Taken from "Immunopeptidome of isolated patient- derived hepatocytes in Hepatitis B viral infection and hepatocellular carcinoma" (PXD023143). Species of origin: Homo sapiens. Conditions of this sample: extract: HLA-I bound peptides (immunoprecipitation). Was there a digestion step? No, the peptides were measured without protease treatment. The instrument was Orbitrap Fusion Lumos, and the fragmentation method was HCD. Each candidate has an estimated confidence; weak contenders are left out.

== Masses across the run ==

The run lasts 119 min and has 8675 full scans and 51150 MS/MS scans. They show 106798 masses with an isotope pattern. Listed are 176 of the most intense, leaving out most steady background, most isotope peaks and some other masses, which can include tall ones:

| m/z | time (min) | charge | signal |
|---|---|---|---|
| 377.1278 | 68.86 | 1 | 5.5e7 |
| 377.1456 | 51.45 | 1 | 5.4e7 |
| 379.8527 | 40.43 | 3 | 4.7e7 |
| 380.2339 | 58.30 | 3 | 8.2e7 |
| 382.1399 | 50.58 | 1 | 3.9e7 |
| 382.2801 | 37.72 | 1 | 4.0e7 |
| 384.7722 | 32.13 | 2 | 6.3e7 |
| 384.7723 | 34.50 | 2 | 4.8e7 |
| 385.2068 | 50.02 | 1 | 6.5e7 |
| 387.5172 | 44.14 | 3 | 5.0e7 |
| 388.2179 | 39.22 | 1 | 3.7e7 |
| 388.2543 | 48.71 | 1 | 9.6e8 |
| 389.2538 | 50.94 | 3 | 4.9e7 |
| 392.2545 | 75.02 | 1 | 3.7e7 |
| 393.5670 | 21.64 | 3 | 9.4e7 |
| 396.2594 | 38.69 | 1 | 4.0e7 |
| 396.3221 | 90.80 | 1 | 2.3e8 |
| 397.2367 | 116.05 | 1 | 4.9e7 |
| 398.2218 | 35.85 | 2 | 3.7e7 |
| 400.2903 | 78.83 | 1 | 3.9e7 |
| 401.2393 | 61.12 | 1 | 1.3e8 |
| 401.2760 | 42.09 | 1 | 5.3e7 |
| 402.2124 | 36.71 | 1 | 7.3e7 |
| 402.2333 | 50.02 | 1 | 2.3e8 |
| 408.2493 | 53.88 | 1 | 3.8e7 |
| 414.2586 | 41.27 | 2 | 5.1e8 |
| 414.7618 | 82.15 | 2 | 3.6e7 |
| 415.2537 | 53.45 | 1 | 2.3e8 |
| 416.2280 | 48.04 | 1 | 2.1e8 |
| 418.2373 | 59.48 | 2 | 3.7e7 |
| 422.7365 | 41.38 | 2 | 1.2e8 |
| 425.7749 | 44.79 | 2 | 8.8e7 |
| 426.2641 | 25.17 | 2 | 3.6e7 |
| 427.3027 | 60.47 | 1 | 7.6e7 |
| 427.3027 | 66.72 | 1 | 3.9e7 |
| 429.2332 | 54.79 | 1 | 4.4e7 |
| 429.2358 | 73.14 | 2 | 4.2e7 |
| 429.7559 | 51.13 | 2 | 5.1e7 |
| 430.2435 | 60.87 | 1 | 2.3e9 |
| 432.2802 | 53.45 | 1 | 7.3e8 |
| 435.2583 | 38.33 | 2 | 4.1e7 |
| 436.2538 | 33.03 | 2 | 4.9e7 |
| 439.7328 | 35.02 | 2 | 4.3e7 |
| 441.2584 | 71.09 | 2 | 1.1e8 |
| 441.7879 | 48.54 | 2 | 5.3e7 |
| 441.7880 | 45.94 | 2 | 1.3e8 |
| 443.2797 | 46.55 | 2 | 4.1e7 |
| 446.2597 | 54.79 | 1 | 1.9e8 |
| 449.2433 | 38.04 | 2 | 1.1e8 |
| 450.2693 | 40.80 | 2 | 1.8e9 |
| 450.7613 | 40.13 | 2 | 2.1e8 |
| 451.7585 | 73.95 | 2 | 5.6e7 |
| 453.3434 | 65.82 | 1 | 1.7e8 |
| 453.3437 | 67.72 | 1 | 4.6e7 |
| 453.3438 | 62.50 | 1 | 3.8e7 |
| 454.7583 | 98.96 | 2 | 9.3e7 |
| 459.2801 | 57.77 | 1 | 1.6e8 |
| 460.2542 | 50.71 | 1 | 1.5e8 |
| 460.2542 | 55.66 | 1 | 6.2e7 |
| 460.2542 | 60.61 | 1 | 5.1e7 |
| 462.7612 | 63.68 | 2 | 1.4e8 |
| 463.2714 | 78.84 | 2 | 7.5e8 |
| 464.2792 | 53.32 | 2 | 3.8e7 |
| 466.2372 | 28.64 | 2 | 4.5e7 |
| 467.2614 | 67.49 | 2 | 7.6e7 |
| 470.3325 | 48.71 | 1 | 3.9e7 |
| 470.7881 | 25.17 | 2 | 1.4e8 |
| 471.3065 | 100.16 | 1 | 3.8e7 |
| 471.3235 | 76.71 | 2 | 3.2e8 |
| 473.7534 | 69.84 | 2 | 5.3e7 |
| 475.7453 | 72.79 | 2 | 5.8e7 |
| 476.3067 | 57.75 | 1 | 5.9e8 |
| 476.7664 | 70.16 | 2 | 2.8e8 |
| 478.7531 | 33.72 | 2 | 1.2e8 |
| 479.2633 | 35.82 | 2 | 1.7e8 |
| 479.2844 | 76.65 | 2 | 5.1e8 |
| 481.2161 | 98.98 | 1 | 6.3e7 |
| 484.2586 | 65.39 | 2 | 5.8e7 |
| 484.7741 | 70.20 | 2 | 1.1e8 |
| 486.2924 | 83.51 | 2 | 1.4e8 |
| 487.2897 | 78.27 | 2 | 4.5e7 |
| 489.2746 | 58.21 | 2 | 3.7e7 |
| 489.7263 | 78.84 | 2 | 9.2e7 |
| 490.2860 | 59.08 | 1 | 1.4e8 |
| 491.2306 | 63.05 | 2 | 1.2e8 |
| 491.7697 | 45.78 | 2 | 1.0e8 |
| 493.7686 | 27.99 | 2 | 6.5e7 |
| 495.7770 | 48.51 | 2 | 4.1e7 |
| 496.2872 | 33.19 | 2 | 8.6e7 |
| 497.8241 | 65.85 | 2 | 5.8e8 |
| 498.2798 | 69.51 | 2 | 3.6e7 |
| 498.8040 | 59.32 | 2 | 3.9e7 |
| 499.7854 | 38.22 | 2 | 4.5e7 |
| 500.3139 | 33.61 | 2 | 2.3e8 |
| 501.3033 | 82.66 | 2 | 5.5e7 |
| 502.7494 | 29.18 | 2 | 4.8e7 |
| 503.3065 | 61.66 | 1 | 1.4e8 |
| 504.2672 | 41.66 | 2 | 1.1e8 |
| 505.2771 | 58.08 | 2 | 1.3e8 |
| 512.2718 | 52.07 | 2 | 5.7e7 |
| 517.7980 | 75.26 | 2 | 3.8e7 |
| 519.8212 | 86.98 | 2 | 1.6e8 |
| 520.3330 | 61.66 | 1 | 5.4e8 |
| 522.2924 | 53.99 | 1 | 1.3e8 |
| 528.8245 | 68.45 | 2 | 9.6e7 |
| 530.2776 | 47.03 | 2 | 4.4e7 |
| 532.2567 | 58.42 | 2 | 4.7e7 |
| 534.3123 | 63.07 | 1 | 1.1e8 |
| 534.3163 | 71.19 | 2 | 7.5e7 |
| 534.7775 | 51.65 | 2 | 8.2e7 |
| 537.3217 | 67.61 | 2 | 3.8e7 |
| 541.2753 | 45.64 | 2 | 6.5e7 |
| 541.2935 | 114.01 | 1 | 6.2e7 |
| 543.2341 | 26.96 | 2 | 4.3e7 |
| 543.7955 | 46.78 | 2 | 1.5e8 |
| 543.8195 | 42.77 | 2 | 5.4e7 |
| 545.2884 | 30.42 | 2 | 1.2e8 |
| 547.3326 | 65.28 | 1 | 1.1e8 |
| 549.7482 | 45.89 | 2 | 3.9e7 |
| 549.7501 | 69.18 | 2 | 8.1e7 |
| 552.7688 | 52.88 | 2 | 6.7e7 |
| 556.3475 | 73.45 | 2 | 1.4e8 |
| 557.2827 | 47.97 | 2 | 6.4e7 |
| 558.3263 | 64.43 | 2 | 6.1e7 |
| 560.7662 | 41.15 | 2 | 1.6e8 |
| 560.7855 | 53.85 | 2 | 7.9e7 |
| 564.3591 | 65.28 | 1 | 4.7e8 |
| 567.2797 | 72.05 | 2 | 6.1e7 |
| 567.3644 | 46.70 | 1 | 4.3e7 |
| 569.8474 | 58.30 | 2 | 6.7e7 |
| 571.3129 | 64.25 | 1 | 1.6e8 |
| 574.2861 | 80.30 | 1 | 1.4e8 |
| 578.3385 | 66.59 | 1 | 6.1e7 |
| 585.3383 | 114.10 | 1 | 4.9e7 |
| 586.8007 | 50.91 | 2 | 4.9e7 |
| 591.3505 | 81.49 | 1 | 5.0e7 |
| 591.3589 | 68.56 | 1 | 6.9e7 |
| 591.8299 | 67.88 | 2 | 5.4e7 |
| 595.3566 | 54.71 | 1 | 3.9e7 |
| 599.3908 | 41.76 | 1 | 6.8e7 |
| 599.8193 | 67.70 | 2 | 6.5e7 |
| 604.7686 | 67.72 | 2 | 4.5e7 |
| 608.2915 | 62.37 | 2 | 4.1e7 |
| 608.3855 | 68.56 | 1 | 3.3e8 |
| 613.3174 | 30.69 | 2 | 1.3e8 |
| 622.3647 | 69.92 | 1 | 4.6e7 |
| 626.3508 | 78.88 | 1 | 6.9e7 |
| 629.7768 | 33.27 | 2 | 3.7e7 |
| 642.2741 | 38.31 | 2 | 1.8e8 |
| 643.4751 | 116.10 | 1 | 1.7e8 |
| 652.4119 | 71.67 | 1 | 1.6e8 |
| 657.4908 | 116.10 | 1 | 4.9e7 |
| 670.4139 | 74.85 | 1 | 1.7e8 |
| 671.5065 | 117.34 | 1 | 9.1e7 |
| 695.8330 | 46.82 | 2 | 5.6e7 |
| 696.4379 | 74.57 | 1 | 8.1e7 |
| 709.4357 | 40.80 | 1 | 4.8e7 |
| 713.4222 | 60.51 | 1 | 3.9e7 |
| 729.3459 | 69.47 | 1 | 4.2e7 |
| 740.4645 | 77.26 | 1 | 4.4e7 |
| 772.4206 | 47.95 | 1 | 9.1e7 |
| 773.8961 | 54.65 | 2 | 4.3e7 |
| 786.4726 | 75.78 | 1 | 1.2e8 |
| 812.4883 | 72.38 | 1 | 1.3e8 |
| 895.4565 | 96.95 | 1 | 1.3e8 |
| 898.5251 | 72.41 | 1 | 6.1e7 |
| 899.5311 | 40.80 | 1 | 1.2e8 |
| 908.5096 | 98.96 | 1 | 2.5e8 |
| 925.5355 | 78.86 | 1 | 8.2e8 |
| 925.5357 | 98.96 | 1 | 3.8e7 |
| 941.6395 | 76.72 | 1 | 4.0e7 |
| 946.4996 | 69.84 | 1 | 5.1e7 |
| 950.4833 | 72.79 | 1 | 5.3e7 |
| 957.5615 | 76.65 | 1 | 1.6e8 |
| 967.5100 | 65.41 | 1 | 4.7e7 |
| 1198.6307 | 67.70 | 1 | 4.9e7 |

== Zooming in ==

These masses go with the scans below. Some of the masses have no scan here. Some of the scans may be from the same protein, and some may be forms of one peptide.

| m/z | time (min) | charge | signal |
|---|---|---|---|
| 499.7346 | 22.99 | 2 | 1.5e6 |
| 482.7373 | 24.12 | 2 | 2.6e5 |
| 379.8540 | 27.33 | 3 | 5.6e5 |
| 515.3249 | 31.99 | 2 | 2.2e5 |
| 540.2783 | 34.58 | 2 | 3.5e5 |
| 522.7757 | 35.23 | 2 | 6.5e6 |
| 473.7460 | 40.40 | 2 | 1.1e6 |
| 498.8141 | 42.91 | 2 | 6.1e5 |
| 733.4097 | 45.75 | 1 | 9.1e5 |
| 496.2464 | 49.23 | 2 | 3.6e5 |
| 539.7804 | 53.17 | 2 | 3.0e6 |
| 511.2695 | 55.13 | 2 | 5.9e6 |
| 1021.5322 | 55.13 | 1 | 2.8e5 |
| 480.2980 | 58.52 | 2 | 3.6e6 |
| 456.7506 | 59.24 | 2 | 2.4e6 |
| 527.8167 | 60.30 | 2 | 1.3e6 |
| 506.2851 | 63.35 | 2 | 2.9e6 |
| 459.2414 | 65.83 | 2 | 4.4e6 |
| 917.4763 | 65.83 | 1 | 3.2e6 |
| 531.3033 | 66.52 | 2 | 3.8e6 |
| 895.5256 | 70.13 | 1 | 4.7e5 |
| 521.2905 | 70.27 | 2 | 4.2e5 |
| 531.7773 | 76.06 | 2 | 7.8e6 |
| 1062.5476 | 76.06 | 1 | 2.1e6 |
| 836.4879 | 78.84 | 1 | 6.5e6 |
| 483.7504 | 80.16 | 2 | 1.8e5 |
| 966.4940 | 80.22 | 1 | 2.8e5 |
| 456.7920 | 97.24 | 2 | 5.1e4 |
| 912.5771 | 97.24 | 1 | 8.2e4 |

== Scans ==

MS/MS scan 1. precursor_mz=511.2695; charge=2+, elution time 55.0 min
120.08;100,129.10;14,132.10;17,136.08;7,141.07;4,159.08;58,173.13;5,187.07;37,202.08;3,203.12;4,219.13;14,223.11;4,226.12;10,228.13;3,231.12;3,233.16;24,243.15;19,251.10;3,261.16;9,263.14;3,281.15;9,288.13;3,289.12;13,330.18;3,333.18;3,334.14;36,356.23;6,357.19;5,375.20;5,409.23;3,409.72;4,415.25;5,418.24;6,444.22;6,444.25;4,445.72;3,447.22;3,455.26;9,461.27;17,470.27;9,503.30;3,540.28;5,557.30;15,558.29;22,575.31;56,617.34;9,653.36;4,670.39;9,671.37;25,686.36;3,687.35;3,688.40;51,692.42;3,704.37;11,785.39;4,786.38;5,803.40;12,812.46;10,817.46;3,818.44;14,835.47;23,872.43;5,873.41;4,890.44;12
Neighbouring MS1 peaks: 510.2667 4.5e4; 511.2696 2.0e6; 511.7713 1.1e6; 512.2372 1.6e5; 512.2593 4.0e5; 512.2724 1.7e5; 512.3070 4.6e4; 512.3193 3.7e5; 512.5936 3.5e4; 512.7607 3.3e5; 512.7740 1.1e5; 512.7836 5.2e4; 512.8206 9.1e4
Proposed sequence: DAFLNKNSI
Match probability: 99%
From: Phospholipid-transporting ATPase ABCA1 (ABCA1, O95477)
Peak identities:
* 120.08 = imm F
* 159.08 = a2
* 575.31 = y5
* 688.40 = y6
* 187.07 = b2
* 334.14 = b3
* 671.37 = y6-NH3
* 233.16 = int. FL-CO
* 835.47 = y7
* 558.29 = y5-NH3
* 243.15 = int. NK
* 461.27 = y4
* 132.10 = y1
* 557.30 = y5-H2O
* 818.44 = y7-NH3
* 219.13 = y2
* 890.44 = b8
* 803.40 = b7
* 470.27 = int. LNKN
* 261.16 = int. FL
* 670.39 = y6-H2O
* 418.24 = y7++
* 356.23 = int. LNK
* 357.19 = int. NKN
* 375.20 = int. FLN
* 872.43 = b8-H2O
* 786.38 = b7-NH3
* 409.72 = y7-NH3++
* 873.41 = b8-NH3
* 785.39 = b7-H2O
* 447.22 = b4
* 445.72 = b8++
* 817.46 = y7-H2O
* 202.08 = int. NS
* 503.30 = int. FLNK
* 330.18 = int. KNS
* 409.23 = y7-H2O++
* 228.13 = int. LN
* 333.18 = y3

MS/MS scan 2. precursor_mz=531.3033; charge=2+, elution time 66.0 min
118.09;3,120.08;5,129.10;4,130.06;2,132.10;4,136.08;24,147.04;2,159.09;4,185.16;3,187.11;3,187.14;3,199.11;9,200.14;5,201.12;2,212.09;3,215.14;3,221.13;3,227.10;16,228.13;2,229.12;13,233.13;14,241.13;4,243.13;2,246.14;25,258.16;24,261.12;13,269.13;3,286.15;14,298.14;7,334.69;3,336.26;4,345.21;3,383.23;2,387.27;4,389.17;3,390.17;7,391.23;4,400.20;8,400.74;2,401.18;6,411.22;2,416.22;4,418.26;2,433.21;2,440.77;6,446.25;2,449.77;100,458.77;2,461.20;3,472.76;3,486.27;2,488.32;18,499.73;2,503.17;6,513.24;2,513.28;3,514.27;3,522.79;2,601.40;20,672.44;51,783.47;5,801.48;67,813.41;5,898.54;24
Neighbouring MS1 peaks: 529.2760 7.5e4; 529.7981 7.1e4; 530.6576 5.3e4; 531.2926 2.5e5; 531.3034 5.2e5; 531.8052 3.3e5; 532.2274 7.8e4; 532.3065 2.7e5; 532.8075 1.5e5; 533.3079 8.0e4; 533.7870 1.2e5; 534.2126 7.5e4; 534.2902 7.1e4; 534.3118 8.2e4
Proposed sequence: YPEAITRLV
Match probability: 99%
From: Transcription factor p65 (RELA, Q04206)
Peak identities:
* 449.77 = y8++
* 801.48 = y7
* 672.44 = y6
* 898.54 = y8
* 136.08 = imm Y
* 601.40 = y5
* 488.32 = y4
* 227.10 = int. PE
* 233.13 = a2
* 261.12 = b2
* 199.11 = int. PE-CO
* 298.14 = int. PEA
* 390.17 = b3
* 440.77 = y8-H2O++
* 783.47 = y7-H2O
* 416.22 = b7++
* 387.27 = y3
* 187.14 = int. IT-CO
* 461.20 = b4
* 472.76 = b8++
* 118.09 = y1
* 215.14 = int. IT
* 411.22 = int. PEAI
* 433.21 = a4
* 522.79 = precursor-NH3++

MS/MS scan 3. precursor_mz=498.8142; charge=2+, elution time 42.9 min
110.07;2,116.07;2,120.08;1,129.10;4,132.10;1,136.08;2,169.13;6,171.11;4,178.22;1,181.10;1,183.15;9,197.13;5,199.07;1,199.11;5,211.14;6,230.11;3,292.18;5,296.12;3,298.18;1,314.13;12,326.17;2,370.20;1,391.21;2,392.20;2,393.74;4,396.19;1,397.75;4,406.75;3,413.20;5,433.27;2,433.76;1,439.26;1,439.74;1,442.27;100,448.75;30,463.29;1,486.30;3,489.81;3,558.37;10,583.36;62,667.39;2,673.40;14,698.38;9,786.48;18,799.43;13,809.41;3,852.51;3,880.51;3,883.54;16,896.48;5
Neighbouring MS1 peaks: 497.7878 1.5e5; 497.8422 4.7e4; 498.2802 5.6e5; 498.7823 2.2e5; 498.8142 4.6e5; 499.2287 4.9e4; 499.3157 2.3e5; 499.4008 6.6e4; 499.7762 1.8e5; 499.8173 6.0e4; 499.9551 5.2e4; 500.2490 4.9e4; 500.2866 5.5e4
Proposed sequence: IPLDKRLAA
Match probability: 99%
From: SNW domain-containing protein 1 (SNW1, Q13573)
Peak identities:
* 442.27 = y8++
* 786.48 = y7
* 883.54 = y8
* 673.40 = y6
* 558.37 = y5
* 183.15 = a2
* 211.14 = b2
* 393.74 = y7++
* 489.81 = precursor-H2O++
* 326.17 = int. PLD
* 433.27 = y8-H2O++
* 433.76 = y8-NH3++
* 439.26 = b4
Further peaks fit a co-eluting peptide: VPTDPPRTI (2+, m/z 498.28): y1 132.10, b2 197.13, b3 298.18, b4 413.20, y4 486.30, y5 583.36, y6 698.38, y7 799.43, y8 896.48

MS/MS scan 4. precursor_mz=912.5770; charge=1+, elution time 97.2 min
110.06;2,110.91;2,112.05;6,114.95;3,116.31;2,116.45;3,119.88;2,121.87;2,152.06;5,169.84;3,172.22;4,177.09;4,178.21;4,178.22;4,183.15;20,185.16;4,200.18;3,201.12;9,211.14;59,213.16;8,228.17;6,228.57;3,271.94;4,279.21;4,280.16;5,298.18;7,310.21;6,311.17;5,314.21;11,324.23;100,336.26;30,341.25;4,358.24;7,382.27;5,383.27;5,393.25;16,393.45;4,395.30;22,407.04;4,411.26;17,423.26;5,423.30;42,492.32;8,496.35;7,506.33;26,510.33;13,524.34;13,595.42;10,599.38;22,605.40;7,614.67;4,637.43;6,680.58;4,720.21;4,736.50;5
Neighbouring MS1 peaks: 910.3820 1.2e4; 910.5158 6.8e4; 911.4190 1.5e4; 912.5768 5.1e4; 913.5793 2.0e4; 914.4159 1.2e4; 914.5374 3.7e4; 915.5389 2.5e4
Proposed sequence: SLIPLLVSA
Match probability: 90%
From: Phospholipid-transporting ATPase ABCA1 (ABCA1, O95477)
Peak identities:
* 324.23 = int. LIP
* 423.30 = int. PLLV
* 506.33 = b5-H2O
* 599.38 = y6
* 411.26 = b4
* 393.25 = b4-H2O
* 510.33 = int. PLLVS
* 524.34 = b5
* 314.21 = b3
* 201.12 = b2
* 496.35 = a5
* 637.43 = b6
* 383.27 = a4
* 736.50 = b7
* 177.09 = y2

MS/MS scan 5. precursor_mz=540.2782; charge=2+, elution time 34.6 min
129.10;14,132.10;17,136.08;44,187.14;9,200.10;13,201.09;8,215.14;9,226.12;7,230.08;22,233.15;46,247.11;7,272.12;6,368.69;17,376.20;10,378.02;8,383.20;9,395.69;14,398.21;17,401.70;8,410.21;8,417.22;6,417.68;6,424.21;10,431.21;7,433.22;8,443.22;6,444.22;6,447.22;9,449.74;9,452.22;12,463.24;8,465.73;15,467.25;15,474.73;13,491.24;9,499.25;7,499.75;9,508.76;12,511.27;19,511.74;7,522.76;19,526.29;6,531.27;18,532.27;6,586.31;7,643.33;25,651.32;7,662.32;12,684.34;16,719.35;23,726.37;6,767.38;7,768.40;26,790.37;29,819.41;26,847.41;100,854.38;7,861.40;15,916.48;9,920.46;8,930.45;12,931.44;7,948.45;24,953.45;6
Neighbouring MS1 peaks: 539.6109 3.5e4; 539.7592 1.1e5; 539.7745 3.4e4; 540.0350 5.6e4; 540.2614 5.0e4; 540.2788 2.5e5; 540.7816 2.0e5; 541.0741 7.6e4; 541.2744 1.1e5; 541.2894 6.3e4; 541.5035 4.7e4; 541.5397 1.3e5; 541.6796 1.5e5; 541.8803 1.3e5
Proposed sequence: YPRSGTGQTI
Match probability: 99%
From: DnaJ homolog subfamily B member 14 (DNAJB14, Q8TBM8)
Peak identities:
* 847.41 = b8
* 233.15 = y2
* 136.08 = imm Y
* 819.41 = a8
* 948.45 = b9
* 719.35 = b7
* 531.27 = precursor-H2O++
* 132.10 = y1
* 465.73 = b9-H2O++
* 474.73 = b9++
* 930.45 = b9-H2O
* 662.32 = b6
* 424.21 = b8++
* 215.14 = y2-H2O
* 449.74 = y9-H2O++
* 916.48 = y9
* 920.46 = a9
* 417.22 = b3

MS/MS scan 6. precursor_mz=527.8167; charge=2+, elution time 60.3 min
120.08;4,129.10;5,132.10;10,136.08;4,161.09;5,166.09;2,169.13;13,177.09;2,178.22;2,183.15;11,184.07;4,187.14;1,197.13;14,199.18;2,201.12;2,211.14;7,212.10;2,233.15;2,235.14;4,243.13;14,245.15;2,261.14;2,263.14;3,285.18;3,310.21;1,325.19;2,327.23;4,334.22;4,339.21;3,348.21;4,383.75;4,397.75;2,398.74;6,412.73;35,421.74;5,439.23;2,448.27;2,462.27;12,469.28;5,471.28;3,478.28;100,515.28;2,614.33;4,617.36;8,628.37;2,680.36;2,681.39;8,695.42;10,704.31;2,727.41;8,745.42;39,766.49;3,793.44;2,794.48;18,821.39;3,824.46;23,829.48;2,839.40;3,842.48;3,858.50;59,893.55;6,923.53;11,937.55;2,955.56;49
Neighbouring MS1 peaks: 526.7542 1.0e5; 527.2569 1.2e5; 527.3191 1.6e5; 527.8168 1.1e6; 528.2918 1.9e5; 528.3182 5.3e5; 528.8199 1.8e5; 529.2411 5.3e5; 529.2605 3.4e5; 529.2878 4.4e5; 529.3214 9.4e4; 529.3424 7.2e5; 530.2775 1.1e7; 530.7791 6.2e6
Proposed sequence: VPLQRSLEI
Match probability: 99%
From: Nephrocystin-3 (NPHP3, Q7Z494)
Peak identities:
* 478.28 = y8++
* 858.50 = y7
* 955.56 = y8
* 745.42 = y6
* 794.48 = b7
* 197.13 = b2
* 243.13 = y2-H2O
* 169.13 = a2
* 462.27 = b8++
* 183.15 = int. PL-CO
* 923.53 = b8
* 132.10 = y1
* 695.42 = int. PLQRSL
* 617.36 = y5
* 727.41 = y6-H2O
* 211.14 = int. PL
* 469.28 = y8-H2O++
* 766.49 = a7
* 261.14 = y2
* 397.75 = b7++
* 937.55 = y8-H2O
* 201.12 = int. SL
* 310.21 = b3

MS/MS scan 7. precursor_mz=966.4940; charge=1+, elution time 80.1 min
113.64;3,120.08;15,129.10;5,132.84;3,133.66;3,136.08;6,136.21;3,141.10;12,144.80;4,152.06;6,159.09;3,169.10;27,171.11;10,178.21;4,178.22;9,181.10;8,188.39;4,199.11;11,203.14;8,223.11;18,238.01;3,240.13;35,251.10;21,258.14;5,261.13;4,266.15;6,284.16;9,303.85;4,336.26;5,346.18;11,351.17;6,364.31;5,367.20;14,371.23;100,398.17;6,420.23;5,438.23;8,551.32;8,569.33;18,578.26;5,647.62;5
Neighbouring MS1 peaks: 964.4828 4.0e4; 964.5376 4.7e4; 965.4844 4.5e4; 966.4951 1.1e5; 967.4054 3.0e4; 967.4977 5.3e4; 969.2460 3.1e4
Proposed sequence: SYFPTPAAL
Match probability: 95%
From: Folate receptor beta (FOLR2, P14207) (or a close relative)
Peak identities:
* 371.23 = y4
* 240.13 = int. PAA
* 169.10 = int. PA
* 251.10 = b2
* 569.33 = y6
* 223.11 = a2
* 120.08 = imm F
* 367.20 = int. PTPA
* 141.10 = int. PA-CO
* 199.11 = int. PT
* 346.18 = int. FPT
* 171.11 = int. PT-CO
* 181.10 = int. PT-H2O
* 203.14 = y2
* 438.23 = int. PTPAA
* 551.32 = y6-H2O
* 398.17 = b3
* 136.08 = imm Y
* 578.26 = b5-H2O

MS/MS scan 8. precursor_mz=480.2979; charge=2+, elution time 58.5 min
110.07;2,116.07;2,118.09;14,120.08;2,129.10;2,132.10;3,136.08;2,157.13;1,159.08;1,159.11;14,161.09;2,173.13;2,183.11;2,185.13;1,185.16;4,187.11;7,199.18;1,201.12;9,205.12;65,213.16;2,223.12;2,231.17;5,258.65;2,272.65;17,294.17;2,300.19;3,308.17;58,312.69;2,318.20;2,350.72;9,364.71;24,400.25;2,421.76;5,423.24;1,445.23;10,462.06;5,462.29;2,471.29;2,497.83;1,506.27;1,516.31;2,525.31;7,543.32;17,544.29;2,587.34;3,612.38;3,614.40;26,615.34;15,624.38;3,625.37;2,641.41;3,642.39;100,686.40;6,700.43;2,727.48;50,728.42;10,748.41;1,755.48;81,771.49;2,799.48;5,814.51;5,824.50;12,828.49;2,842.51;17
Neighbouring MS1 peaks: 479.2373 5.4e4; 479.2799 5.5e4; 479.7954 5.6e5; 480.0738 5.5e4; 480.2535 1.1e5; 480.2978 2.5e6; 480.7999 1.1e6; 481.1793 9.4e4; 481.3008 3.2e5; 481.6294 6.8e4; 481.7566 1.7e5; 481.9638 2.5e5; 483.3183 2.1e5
Proposed sequence: RVISSVISV
Match probability: 70%
Runners-up: SRVLSVISV [25%]
Another sequence also explains some of the peaks.
From: Adhesion G protein-coupled receptor L4 (ADGRL4, Q9HBW9), if the peptide is right
Peak identities for the first candidate:
* 642.39 = b6
* 755.48 = b7
* 205.12 = y2
* 727.48 = a7
* 614.40 = a6
* 543.32 = b5
* 842.51 = b8
* 118.09 = y1
* 824.50 = b8-H2O
* 201.12 = int. IS
* 525.31 = b5-H2O
* 187.11 = y2-H2O
* 421.76 = b8++
* 814.51 = a8
* 185.16 = int. VI-CO
* 624.38 = b6-H2O
* 300.19 = y3-H2O
* 213.16 = int. VI
* 173.13 = int. IS-CO
* 318.20 = y3
* 312.69 = b6-H2O++
* 471.29 = precursor-H2O++
* 625.37 = b6-NH3
* 183.11 = int. IS-H2O
Further peaks fit a co-eluting peptide: HAVHVALVL (2+, m/z 479.80): y1 132.10, y2 231.17, b3 308.17, b4 445.23, b5 544.29, b6 615.34, b7 728.42

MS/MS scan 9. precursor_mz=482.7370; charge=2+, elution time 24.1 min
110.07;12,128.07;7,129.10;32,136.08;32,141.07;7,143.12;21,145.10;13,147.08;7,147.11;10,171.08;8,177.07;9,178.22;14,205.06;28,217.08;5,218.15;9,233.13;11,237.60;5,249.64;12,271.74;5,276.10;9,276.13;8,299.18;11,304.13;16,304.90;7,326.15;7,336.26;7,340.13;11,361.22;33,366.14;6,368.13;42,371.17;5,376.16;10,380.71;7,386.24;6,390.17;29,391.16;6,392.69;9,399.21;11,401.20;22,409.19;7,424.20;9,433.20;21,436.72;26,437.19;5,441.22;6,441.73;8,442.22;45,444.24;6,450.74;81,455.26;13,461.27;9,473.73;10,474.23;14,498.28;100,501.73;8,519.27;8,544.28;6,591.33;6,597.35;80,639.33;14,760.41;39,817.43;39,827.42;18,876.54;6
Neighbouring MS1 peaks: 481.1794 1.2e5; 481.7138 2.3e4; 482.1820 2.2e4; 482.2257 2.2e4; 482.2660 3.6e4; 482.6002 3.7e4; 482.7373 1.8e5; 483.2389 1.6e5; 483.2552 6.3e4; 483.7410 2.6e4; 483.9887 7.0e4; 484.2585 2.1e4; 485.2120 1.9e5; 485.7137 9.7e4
Proposed sequence: M(ox)GYVHRSV
Match probability: 95%
From: STE20-related kinase adapter protein alpha (STRADA, Q7RTN6)
Peak identities:
* 498.28 = y4
* 450.74 = precursor-CH4SO++
* 597.35 = y5
* 368.13 = b3
* 817.43 = y7
* 760.41 = y6
* 361.22 = y3
* 136.08 = imm Y
* 205.06 = b2
* 304.13 = b3-CH4SO
* 249.64 = y4++
* 110.07 = imm H
* 299.18 = y5++
* 340.13 = a3
* 473.73 = precursor-H2O++
* 177.07 = a2
* 424.20 = b7++
* 380.71 = y6++
* 141.07 = b2-CH4SO

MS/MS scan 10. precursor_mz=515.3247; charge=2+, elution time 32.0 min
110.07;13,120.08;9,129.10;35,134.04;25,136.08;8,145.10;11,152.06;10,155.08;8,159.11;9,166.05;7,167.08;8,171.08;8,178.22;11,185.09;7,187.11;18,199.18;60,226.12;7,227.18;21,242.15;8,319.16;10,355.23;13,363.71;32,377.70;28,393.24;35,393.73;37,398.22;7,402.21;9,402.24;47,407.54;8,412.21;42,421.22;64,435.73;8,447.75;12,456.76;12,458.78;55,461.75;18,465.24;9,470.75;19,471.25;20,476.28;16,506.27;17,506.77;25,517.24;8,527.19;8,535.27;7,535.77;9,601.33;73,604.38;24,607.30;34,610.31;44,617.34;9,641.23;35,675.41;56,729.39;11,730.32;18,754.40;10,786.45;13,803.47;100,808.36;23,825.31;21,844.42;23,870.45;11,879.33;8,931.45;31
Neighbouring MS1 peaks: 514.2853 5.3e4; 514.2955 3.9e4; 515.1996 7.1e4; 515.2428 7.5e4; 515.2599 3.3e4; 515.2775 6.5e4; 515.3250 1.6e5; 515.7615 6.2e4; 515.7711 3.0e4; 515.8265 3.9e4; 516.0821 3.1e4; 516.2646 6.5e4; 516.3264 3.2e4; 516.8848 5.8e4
Proposed sequence: IIQAKTRSL
Match probability: 99%
From: Kinesin-like protein KIF13B (KIF13B, Q9NQT8)
Peak identities:
* 803.47 = y7
* 199.18 = a2
* 675.41 = y6
* 458.78 = y8++
* 402.24 = y7++
* 393.73 = y7-NH3++
* 393.24 = y7-H2O++
* 604.38 = y5
* 227.18 = b2
* 476.28 = y4
* 355.23 = b3
* 786.45 = y7-NH3

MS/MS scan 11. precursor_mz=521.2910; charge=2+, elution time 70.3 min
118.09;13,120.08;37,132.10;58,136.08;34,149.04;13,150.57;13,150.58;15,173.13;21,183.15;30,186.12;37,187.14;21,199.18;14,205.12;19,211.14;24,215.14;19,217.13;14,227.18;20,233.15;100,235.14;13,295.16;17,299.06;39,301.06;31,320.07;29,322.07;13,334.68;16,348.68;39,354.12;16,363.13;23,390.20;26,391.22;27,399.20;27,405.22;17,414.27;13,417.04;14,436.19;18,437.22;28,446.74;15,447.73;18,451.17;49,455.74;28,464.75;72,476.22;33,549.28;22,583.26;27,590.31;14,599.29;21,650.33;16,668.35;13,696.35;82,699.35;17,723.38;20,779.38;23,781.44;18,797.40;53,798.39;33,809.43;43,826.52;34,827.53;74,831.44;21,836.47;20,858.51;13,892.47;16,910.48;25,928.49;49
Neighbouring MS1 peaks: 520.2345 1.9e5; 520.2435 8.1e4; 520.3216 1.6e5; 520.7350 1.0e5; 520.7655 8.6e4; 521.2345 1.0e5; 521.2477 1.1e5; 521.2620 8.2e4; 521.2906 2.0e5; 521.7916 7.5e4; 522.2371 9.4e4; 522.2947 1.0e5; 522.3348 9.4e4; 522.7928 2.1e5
Proposed sequence: LPSNHFLTI
Match probability: 98%
From: BMP/retinoic acid-inducible neural-specific protein 1 (BRINP1, O60477)
Peak identities:
* 233.15 = y2
* 696.35 = b6
* 464.75 = y8++
* 132.10 = y1
* 928.49 = y8
* 809.43 = b7
* 348.68 = b6++
* 120.08 = imm F
* 183.15 = a2
* 455.74 = b8++
* 583.26 = int. PSNHF
* 910.48 = b8
* 211.14 = b2
* 549.28 = b5
* 831.44 = y7
* 215.14 = y2-H2O
* 436.19 = int. PSNH
* 781.44 = a7
* 405.22 = b7++
* 892.47 = b8-H2O
* 446.74 = b8-H2O++
* 668.35 = a6

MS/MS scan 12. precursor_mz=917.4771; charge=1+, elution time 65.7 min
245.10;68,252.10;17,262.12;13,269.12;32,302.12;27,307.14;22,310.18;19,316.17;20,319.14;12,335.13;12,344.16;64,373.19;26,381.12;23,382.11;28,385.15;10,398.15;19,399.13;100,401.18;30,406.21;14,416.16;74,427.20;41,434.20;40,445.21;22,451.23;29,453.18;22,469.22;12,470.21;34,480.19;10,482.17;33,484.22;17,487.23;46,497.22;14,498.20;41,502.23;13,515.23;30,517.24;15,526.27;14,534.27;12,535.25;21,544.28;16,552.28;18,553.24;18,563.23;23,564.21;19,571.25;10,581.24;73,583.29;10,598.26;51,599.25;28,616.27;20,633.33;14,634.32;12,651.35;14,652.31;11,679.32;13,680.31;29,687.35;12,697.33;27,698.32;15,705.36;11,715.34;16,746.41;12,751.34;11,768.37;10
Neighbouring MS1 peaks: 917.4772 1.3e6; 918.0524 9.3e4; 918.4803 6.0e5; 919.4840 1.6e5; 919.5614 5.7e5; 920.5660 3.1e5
Proposed sequence: NGPM(ox)VTVAL
Match probability: 99%
From: Thromboxane-A synthase (TBXAS1, P24557)
Peak identities:
* 399.13 = b4-NH3
* 416.16 = b4
* 344.16 = int. PM(ox)V
* 598.26 = b6-H2O
* 487.23 = a5
* 498.20 = b5-NH3
* 269.12 = b3
* 401.18 = int. GPM(ox)V
* 515.23 = b5
* 451.23 = b5-CH4SO
* 599.25 = b6-NH3
* 697.33 = b7-H2O
* 302.12 = int. GPM(ox)
* 445.21 = int. PM(ox)VT
* 398.15 = b4-H2O
* 552.28 = b6-CH4SO
* 715.34 = b7
* 544.28 = int. PM(ox)VTV
* 698.32 = b7-NH3
* 651.35 = b7-CH4SO
* 497.22 = b5-H2O
* 687.35 = a7
* 746.41 = y7
* 768.37 = b8-H2O

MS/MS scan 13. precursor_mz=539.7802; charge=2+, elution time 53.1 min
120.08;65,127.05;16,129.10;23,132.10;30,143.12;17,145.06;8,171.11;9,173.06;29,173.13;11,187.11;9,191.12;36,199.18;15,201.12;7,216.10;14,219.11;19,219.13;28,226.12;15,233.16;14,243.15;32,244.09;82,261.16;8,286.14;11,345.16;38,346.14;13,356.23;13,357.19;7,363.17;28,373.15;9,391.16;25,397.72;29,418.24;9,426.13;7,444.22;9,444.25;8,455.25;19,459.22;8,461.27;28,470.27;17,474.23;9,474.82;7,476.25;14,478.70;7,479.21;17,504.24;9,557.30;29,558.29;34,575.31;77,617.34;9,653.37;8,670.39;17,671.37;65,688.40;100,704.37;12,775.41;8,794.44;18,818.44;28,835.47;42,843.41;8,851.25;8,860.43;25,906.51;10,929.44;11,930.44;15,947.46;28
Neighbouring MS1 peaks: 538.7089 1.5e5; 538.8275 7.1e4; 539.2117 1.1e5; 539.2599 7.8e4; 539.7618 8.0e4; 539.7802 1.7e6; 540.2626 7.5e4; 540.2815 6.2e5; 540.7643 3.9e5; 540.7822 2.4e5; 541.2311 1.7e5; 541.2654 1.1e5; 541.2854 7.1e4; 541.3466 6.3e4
Against scan 1, the neutral mass is about 57.02 Da heavier. Shared peaks include that scan's y1, y2, y4, y5, y6, y7 and y7++. Shifted by that mass: scan 1's b2 to 244.09 (b3 here), b3 to 391.16 (b4 here), b4 to 504.24 (b5 here), b7 to 860.43 (b8 here), b8 to 947.46 (b9 here).
Proposed sequence: GDAFLNKNSI
Match probability: 99%
From: Phospholipid-transporting ATPase ABCA1 (ABCA1, O95477)
Peak identities:
* 688.40 = y6
* 244.09 = b3
* 575.31 = y5
* 671.37 = y6-NH3
* 120.08 = imm F
* 835.47 = y7
* 191.12 = int. AF-CO
* 558.29 = y5-NH3
* 243.15 = int. NK
* 132.10 = y1
* 173.06 = b2
* 557.30 = y5-H2O
* 219.13 = y2
* 461.27 = y4
* 818.44 = y7-NH3
* 947.46 = b9
* 363.17 = a4
* 860.43 = b8
* 391.16 = b4
* 219.11 = int. AF
* 470.27 = int. LNKN
* 670.39 = y6-H2O
* 930.44 = b9-NH3
* 233.16 = int. FL-CO
* 216.10 = a3
* 476.25 = a5
* 356.23 = int. LNK
* 929.44 = b9-H2O
* 906.51 = y8
* 504.24 = b5
* 444.22 = int. NKNS
* 418.24 = y7++
* 474.23 = b9++
* 373.15 = b4-H2O
* 145.06 = a2
* 261.16 = int. FL
* 201.12 = y2-H2O
* 357.19 = int. NKN

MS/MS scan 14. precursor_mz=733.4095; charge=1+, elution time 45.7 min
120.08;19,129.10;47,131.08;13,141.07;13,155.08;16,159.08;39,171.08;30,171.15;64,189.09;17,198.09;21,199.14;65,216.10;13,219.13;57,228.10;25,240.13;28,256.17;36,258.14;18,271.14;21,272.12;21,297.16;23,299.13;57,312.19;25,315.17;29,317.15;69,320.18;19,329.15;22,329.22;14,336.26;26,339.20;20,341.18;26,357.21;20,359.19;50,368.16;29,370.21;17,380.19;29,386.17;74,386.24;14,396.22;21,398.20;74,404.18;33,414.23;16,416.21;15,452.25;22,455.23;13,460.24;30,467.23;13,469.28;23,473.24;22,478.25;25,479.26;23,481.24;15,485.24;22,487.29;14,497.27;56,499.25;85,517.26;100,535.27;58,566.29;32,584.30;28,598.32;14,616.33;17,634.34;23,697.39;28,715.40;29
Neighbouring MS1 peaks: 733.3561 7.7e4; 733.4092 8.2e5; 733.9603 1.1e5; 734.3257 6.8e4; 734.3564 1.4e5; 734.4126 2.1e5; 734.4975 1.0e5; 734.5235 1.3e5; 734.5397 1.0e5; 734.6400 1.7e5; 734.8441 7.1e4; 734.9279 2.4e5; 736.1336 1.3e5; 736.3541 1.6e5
Proposed sequence: VVGTGTSL
Match probability: 99%
From: Dolichyl-diphosphooligosaccharide--protein glycosyltransferase subunit KCP2 (KRTCAP2, Q8N6L1)
Peak identities:
* 517.26 = y6-H2O
* 317.15 = int. GTGT
* 199.14 = b2
* 171.15 = a2
* 535.27 = y6
* 219.13 = y2
* 497.27 = b6-H2O
* 359.19 = y4-H2O
* 256.17 = b3
* 460.24 = y5-H2O
* 315.17 = int. VGTG
* 715.40 = precursor-H2O
* 584.30 = b7-H2O
* 240.13 = int. VGT-H2O
* 478.25 = y5
* 634.34 = y7
* 396.22 = b5-H2O
* 198.09 = int. GTG-H2O
* 339.20 = b4-H2O
* 357.21 = b4
* 320.18 = y3
* 258.14 = int. VGT
* 616.33 = y7-H2O
* 414.23 = b5
* 386.24 = a5
* 329.22 = a4
* 216.10 = int. GTG

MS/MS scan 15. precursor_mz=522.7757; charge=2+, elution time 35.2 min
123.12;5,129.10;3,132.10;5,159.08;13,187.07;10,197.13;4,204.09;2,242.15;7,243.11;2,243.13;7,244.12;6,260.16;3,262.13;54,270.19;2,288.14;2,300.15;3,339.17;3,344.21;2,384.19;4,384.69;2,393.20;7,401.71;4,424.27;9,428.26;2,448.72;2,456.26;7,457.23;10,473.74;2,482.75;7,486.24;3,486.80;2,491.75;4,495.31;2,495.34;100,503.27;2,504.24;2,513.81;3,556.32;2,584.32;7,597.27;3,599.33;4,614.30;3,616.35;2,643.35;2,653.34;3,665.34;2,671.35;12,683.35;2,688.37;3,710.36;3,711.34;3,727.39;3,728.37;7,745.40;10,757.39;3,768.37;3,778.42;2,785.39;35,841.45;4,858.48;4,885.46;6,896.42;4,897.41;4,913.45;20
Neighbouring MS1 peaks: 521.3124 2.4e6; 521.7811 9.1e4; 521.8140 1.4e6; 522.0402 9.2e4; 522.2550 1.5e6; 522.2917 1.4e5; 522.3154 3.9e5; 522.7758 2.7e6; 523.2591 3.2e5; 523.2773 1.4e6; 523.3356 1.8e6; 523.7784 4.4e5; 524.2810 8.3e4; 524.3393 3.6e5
Proposed sequence: DAIRQSNQI
Match probability: 99%
From: NF-kappa-B essential modulator (IKBKG, Q9Y6K9)
Peak identities:
* 785.39 = b7
* 913.45 = b8
* 159.08 = a2
* 671.35 = b6
* 457.23 = b8++
* 187.07 = b2
* 745.40 = y6
* 243.13 = y2-NH3
* 456.26 = b4
* 393.20 = b7++
* 242.15 = y2-H2O
* 584.32 = b5
* 728.37 = y6-NH3
* 885.46 = a8
* 132.10 = y1
* 841.45 = y7-NH3
* 858.48 = y7
* 384.19 = b7-H2O++
* 896.42 = b8-NH3
* 727.39 = y6-H2O
* 653.34 = b6-H2O
* 757.39 = a7
* 260.16 = y2
* 300.15 = b3
* 486.24 = int. RQSN
* 768.37 = b7-NH3
* 448.72 = b8-NH3++
* 384.69 = b7-NH3++
* 643.35 = a6
* 556.32 = a5
* 270.19 = int. IR
* 243.11 = int. NQ
* 428.26 = a4

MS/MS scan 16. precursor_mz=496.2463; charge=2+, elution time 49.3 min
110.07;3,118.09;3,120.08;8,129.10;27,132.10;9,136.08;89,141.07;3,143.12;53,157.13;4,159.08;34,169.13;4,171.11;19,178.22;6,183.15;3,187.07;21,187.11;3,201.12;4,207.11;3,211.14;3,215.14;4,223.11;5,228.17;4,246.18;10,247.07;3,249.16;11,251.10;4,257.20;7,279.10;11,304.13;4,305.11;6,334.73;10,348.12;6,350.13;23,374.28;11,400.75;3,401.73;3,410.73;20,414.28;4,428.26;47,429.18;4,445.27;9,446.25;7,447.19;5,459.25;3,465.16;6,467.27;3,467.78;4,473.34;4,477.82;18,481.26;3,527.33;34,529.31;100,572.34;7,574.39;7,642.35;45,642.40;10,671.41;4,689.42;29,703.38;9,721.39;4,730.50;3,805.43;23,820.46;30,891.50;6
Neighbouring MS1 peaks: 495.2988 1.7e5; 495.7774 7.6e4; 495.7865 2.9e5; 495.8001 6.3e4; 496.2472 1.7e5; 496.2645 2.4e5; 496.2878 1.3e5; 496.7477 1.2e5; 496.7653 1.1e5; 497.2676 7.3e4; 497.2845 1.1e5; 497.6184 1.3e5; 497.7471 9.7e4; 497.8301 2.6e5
Proposed sequence: DAYDVPRGV
Match probability: 99%
From: Enhancer of filamentation 1 (NEDD9, Q14511)
Peak identities:
* 136.08 = imm Y
* 428.26 = y4
* 159.08 = a2
* 527.33 = y5
* 350.13 = b3
* 805.43 = y7
* 187.07 = b2
* 465.16 = b4
* 118.09 = y1
Further peaks fit a co-eluting peptide: GLMDTVKKV (2+, m/z 495.79): b2 171.11, y2 246.18, y3 374.28, y4 473.34, y5 574.39, y6 689.42, y7 820.46

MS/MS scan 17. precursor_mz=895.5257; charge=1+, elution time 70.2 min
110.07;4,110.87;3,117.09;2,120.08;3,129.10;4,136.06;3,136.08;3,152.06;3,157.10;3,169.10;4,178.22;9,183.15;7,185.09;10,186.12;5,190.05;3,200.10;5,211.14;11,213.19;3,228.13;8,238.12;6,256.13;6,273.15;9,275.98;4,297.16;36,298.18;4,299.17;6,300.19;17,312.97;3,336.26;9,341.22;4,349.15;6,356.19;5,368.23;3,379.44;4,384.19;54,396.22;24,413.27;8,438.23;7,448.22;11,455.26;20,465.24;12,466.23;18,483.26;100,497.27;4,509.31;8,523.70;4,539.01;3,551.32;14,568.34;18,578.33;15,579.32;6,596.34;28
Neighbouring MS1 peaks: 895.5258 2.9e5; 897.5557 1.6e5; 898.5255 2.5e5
Proposed sequence: SPAQVIPLA
Match probability: 99%
From: Mediator of RNA polymerase II transcription subunit 6 (MED6, O75586)
Peak identities:
* 483.26 = b5
* 384.19 = b4
* 297.16 = int. PAQ
* 596.34 = b6
* 396.22 = int. PAQV
* 455.26 = a5
* 466.23 = b5-NH3
* 568.34 = a6
* 300.19 = y3
* 578.33 = b6-H2O
* 465.24 = b5-H2O
* 211.14 = int. IP
* 185.09 = b2
* 228.13 = a3
* 509.31 = int. PAQVI
* 413.27 = y4
* 183.15 = int. IP-CO
* 579.32 = b6-NH3
* 256.13 = b3
* 299.17 = int. AQV
* 356.19 = a4
* 200.10 = int. AQ
* 169.10 = int. PA
* 341.22 = int. QVI
* 157.10 = a2

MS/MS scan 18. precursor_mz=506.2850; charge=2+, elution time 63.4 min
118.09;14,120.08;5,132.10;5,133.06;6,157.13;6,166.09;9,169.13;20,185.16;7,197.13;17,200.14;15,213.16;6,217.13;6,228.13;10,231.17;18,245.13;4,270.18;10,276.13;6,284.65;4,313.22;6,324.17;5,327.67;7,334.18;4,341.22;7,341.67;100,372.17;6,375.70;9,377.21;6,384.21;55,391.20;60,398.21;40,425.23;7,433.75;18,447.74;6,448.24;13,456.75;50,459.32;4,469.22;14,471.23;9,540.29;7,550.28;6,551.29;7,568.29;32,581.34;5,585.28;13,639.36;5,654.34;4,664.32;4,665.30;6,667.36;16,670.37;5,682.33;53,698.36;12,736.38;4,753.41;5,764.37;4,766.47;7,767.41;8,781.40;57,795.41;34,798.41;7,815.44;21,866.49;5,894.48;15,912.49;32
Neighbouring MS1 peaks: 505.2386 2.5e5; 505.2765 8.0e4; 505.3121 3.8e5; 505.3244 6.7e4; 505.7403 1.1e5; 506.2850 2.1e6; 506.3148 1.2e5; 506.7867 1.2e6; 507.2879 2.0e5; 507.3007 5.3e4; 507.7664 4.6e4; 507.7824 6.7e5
Proposed sequence: VPFSHVNIV
Match probability: 99%
From: ER membrane protein complex subunit 1 (EMC1, Q8N766)
Peak identities:
* 391.20 = b7++
* 781.40 = b7
* 682.33 = int. PFSHVN
* 456.75 = y8++
* 568.29 = b5
* 912.49 = y8
* 815.44 = y7
* 169.13 = a2
* 231.17 = y2
* 197.13 = b2
* 667.36 = b6
* 894.48 = b8
* 200.14 = int. NI-CO
* 469.22 = int. PFSH
* 118.09 = y1
* 448.24 = y8-NH3++
* 228.13 = int. NI
* 471.23 = int. FSHV
* 540.29 = a5
* 798.41 = y7-NH3
* 372.17 = int. FSH
* 447.74 = b8++
* 213.16 = y2-H2O
* 217.13 = int. PF-CO
* 550.28 = b5-H2O
* 753.41 = a7
* 639.36 = a6
* 866.49 = a8
* 120.08 = imm F
* 581.34 = y5
* 324.17 = int. SHV
* 245.13 = int. PF
* 334.18 = b6++
* 764.37 = b7-NH3
* 284.65 = b5++

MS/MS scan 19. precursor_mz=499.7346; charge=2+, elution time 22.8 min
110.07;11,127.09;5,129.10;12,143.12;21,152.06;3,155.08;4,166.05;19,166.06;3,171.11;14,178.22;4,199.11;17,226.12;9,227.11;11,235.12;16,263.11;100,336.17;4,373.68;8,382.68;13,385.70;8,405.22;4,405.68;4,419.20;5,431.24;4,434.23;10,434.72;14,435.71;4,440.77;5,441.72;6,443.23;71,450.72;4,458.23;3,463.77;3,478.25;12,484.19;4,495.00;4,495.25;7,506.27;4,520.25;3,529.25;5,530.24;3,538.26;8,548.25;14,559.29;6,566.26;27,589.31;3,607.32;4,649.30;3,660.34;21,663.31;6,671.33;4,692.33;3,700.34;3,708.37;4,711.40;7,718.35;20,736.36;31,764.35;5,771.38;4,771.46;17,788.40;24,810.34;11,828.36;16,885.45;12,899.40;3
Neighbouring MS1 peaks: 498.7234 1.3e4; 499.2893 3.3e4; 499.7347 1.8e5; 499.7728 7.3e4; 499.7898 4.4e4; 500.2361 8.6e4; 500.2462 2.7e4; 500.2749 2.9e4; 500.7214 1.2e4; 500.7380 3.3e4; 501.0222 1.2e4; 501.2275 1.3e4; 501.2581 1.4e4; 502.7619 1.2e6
Proposed sequence: VAPHTTEPM(ox)
Match probability: 99%
From: Transcription factor p65 (RELA, Q04206)
Peak identities:
* 263.11 = y2
* 736.36 = b7
* 566.26 = int. PHTTE
* 143.12 = a2
* 718.35 = b7-H2O
* 166.05 = y1
* 199.11 = y2-CH4SO
* 828.36 = y7
* 171.11 = b2
* 810.34 = y7-H2O
* 110.07 = imm H
* 663.31 = int. PHTTEP
* 764.35 = y7-CH4SO
* 506.27 = b5
* 405.22 = b4
* 607.32 = b6
* 336.17 = int. PHT
* 405.68 = y7-H2O++
* 708.37 = a7
* 899.40 = y8
* 530.24 = y5-CH4SO
* 589.31 = b6-H2O

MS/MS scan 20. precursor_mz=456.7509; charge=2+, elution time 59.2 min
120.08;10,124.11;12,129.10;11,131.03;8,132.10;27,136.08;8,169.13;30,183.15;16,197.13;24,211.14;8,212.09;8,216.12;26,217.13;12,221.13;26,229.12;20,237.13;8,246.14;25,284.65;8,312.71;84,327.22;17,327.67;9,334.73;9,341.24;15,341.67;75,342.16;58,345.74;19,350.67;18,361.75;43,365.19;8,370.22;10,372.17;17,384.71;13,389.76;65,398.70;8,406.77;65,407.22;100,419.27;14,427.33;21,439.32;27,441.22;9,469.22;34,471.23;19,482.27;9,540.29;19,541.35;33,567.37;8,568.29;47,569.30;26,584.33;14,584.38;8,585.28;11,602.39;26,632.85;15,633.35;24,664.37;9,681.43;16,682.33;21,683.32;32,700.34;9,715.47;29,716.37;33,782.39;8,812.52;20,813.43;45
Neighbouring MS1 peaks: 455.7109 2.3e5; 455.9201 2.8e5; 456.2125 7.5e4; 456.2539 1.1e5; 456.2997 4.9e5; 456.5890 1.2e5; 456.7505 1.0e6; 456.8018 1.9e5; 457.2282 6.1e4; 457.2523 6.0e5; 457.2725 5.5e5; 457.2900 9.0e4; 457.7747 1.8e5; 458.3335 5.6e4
Compared with scan 18, the neutral mass is about 99.07 Da lighter. Shared peaks include that scan's b2, b5 and b5++. Shifted by that mass, divided by the ion's charge: that scan's y2 to 132.10 (y1 here), y5 to 482.27 (y4 here), y7 to 716.37 (y6 here), y8 to 813.43 (y7 here), y8++ to 407.22 (y7++ here).
Proposed sequence: VPFSHVNI
Match probability: 99%
From: ER membrane protein complex subunit 1 (EMC1, Q8N766)
Peak identities:
* 407.22 = y7++
* 568.29 = b5
* 813.43 = y7
* 469.22 = int. PFSH
* 716.37 = y6
* 169.13 = a2
* 132.10 = y1
* 569.30 = y5
* 246.14 = y2
* 197.13 = b2
* 682.33 = int. PFSHVN
* 229.12 = y2-NH3
* 471.23 = int. FSHV
* 540.29 = a5
* 372.17 = int. FSH
* 120.08 = imm F
* 482.27 = y4
* 284.65 = b5++
* 398.70 = y7-NH3++

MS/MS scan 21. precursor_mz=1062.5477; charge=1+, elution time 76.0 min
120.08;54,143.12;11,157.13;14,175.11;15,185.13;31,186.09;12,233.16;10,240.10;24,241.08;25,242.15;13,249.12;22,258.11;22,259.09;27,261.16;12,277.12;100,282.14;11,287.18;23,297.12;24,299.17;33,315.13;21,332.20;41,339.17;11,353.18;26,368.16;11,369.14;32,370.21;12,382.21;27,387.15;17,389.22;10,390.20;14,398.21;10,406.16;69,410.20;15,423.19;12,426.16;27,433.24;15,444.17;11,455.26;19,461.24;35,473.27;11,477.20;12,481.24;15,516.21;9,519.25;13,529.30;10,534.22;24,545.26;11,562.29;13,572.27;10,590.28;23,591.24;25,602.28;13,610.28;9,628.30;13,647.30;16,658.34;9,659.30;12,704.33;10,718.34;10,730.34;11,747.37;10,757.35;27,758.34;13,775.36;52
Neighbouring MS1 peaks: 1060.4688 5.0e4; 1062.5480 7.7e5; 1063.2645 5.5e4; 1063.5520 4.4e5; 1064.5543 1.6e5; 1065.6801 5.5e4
Proposed sequence: ALFEEQGIGV
Match probability: 99%
From: Phospholipid-transporting ATPase ABCA1 (ABCA1, O95477)
Peak identities:
* 406.16 = int. FEE
* 120.08 = imm F
* 775.36 = b7
* 332.20 = b3
* 461.24 = b4
* 299.17 = int. QGI
* 369.14 = int. EEQ-H2O
* 185.13 = b2
* 757.35 = b7-H2O
* 297.12 = int. EQG-H2O
* 534.22 = int. FEEQ
* 590.28 = b5
* 315.13 = int. EQG
* 387.15 = int. EEQ
* 175.11 = y2
* 433.24 = a4
* 157.13 = a2
* 390.20 = int. LFE
* 562.29 = a5
* 519.25 = int. LFEE
* 758.34 = b7-NH3
* 473.27 = y5
* 444.17 = int. EEQG
* 747.37 = a7
* 572.27 = b5-H2O
* 718.34 = b6

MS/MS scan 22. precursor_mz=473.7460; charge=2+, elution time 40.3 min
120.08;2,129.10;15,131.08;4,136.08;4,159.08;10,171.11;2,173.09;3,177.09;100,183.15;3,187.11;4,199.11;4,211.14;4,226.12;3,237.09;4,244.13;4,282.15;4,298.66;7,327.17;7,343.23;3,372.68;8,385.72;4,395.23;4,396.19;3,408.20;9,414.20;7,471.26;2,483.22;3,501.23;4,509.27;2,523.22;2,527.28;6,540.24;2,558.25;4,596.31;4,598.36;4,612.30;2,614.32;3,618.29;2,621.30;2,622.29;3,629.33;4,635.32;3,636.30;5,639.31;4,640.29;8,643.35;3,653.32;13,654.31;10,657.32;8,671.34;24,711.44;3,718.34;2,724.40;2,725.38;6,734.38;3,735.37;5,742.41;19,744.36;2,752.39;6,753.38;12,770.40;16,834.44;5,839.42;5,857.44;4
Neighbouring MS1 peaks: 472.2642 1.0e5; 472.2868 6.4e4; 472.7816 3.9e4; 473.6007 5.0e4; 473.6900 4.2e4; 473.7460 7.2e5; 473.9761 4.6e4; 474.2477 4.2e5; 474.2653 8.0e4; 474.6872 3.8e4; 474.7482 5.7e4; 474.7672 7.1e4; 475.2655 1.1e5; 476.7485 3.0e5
Proposed sequence: LPTTNSGVSA
Match probability: 98%
From: Enhancer of filamentation 1 (NEDD9, Q14511)
Peak identities:
* 177.09 = y2
* 671.34 = b7
* 742.41 = a8
* 770.40 = b8
* 653.32 = b7-H2O
* 753.38 = b8-NH3
* 654.31 = b7-NH3
* 159.08 = y2-H2O
* 414.20 = int. PTTN
* 752.39 = b8-H2O
* 527.28 = b5
* 839.42 = b9-H2O
* 501.23 = int. PTTNS
* 211.14 = b2
* 199.11 = int. PT
* 244.13 = int. SGV
* 558.25 = int. PTTNSG
* 596.31 = b6-H2O
* 857.44 = b9
* 395.23 = b4-H2O
* 187.11 = int. VS
* 183.15 = a2
* 643.35 = a7
* 614.32 = b6
* 226.12 = int. SGV-H2O
* 509.27 = b5-H2O
* 171.11 = int. PT-CO
* 718.34 = y8-H2O

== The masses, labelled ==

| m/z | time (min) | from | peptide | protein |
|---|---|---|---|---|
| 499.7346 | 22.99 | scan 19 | VAPHTTEPM(ox) | RELA |
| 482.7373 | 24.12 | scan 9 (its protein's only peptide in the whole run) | M(ox)GYVHRSV | STRADA (rests on one peptide) |
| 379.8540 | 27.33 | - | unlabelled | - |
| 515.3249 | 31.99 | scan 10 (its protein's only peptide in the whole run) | IIQAKTRSL | KIF13B (rests on one peptide) |
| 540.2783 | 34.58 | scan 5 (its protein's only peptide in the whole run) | YPRSGTGQTI | DNAJB14 (rests on one peptide) |
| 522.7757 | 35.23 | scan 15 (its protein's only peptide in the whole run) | DAIRQSNQI | IKBKG (rests on one peptide) |
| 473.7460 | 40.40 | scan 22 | LPTTNSGVSA | NEDD9 |
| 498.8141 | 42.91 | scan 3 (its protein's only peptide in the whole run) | IPLDKRLAA | SNW1 (rests on one peptide) |
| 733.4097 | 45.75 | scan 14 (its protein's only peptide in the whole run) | VVGTGTSL | KRTCAP2 (rests on one peptide) |
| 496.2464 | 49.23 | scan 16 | DAYDVPRGV | NEDD9 |
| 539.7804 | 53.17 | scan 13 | GDAFLNKNSI | ABCA1 |
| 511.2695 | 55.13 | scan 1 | DAFLNKNSI | ABCA1 |
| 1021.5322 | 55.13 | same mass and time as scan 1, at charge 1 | DAFLNKNSI | ABCA1 |
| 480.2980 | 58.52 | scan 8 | RVISSVISV (uncertain) | ADGRL4, if the peptide is right |
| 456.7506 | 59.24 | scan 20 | VPFSHVNI | EMC1 |
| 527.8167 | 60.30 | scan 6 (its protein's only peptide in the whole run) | VPLQRSLEI | NPHP3 (rests on one peptide) |
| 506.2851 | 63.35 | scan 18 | VPFSHVNIV | EMC1 |
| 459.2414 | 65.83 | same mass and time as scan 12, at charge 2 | NGPM(ox)VTVAL | TBXAS1 |
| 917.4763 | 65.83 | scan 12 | NGPM(ox)VTVAL | TBXAS1 |
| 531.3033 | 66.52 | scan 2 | YPEAITRLV | RELA |
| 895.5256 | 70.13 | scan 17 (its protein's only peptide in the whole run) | SPAQVIPLA | MED6 (rests on one peptide) |
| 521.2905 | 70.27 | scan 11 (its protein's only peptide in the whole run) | LPSNHFLTI | BRINP1 (rests on one peptide) |
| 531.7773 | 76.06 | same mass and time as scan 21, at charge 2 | ALFEEQGIGV | ABCA1 |
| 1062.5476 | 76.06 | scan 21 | ALFEEQGIGV | ABCA1 |
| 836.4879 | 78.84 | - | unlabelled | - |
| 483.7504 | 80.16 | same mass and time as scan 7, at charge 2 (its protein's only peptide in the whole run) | SYFPTPAAL | FOLR2 (or a close relative) (rests on one peptide) |
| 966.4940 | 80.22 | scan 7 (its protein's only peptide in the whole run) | SYFPTPAAL | FOLR2 (or a close relative) (rests on one peptide) |
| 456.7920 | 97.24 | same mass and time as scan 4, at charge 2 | SLIPLLVSA | ABCA1 |
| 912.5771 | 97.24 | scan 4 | SLIPLLVSA | ABCA1 |

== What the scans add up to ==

- Scans 1, 4, 13 and 21: 4 peptides of Phospholipid-transporting ATPase ABCA1 (ABCA1, O95477). These scans cover residues 689-697, 795-804 and 1968-1977 of its 2261 residues.
- Scans 2 and 19: 2 peptides of Transcription factor p65 (RELA, Q04206). These scans cover residues 484-492 and 496-504 of its 551 residues.
- Scans 16 and 22: 2 peptides of Enhancer of filamentation 1 (NEDD9, Q14511). These scans cover residues 315-323 and 693-702 of its 834 residues.
- Scans 18 and 20: 2 peptides of ER membrane protein complex subunit 1 (EMC1, Q8N766). These scans cover residues 192-200 of its 993 residues.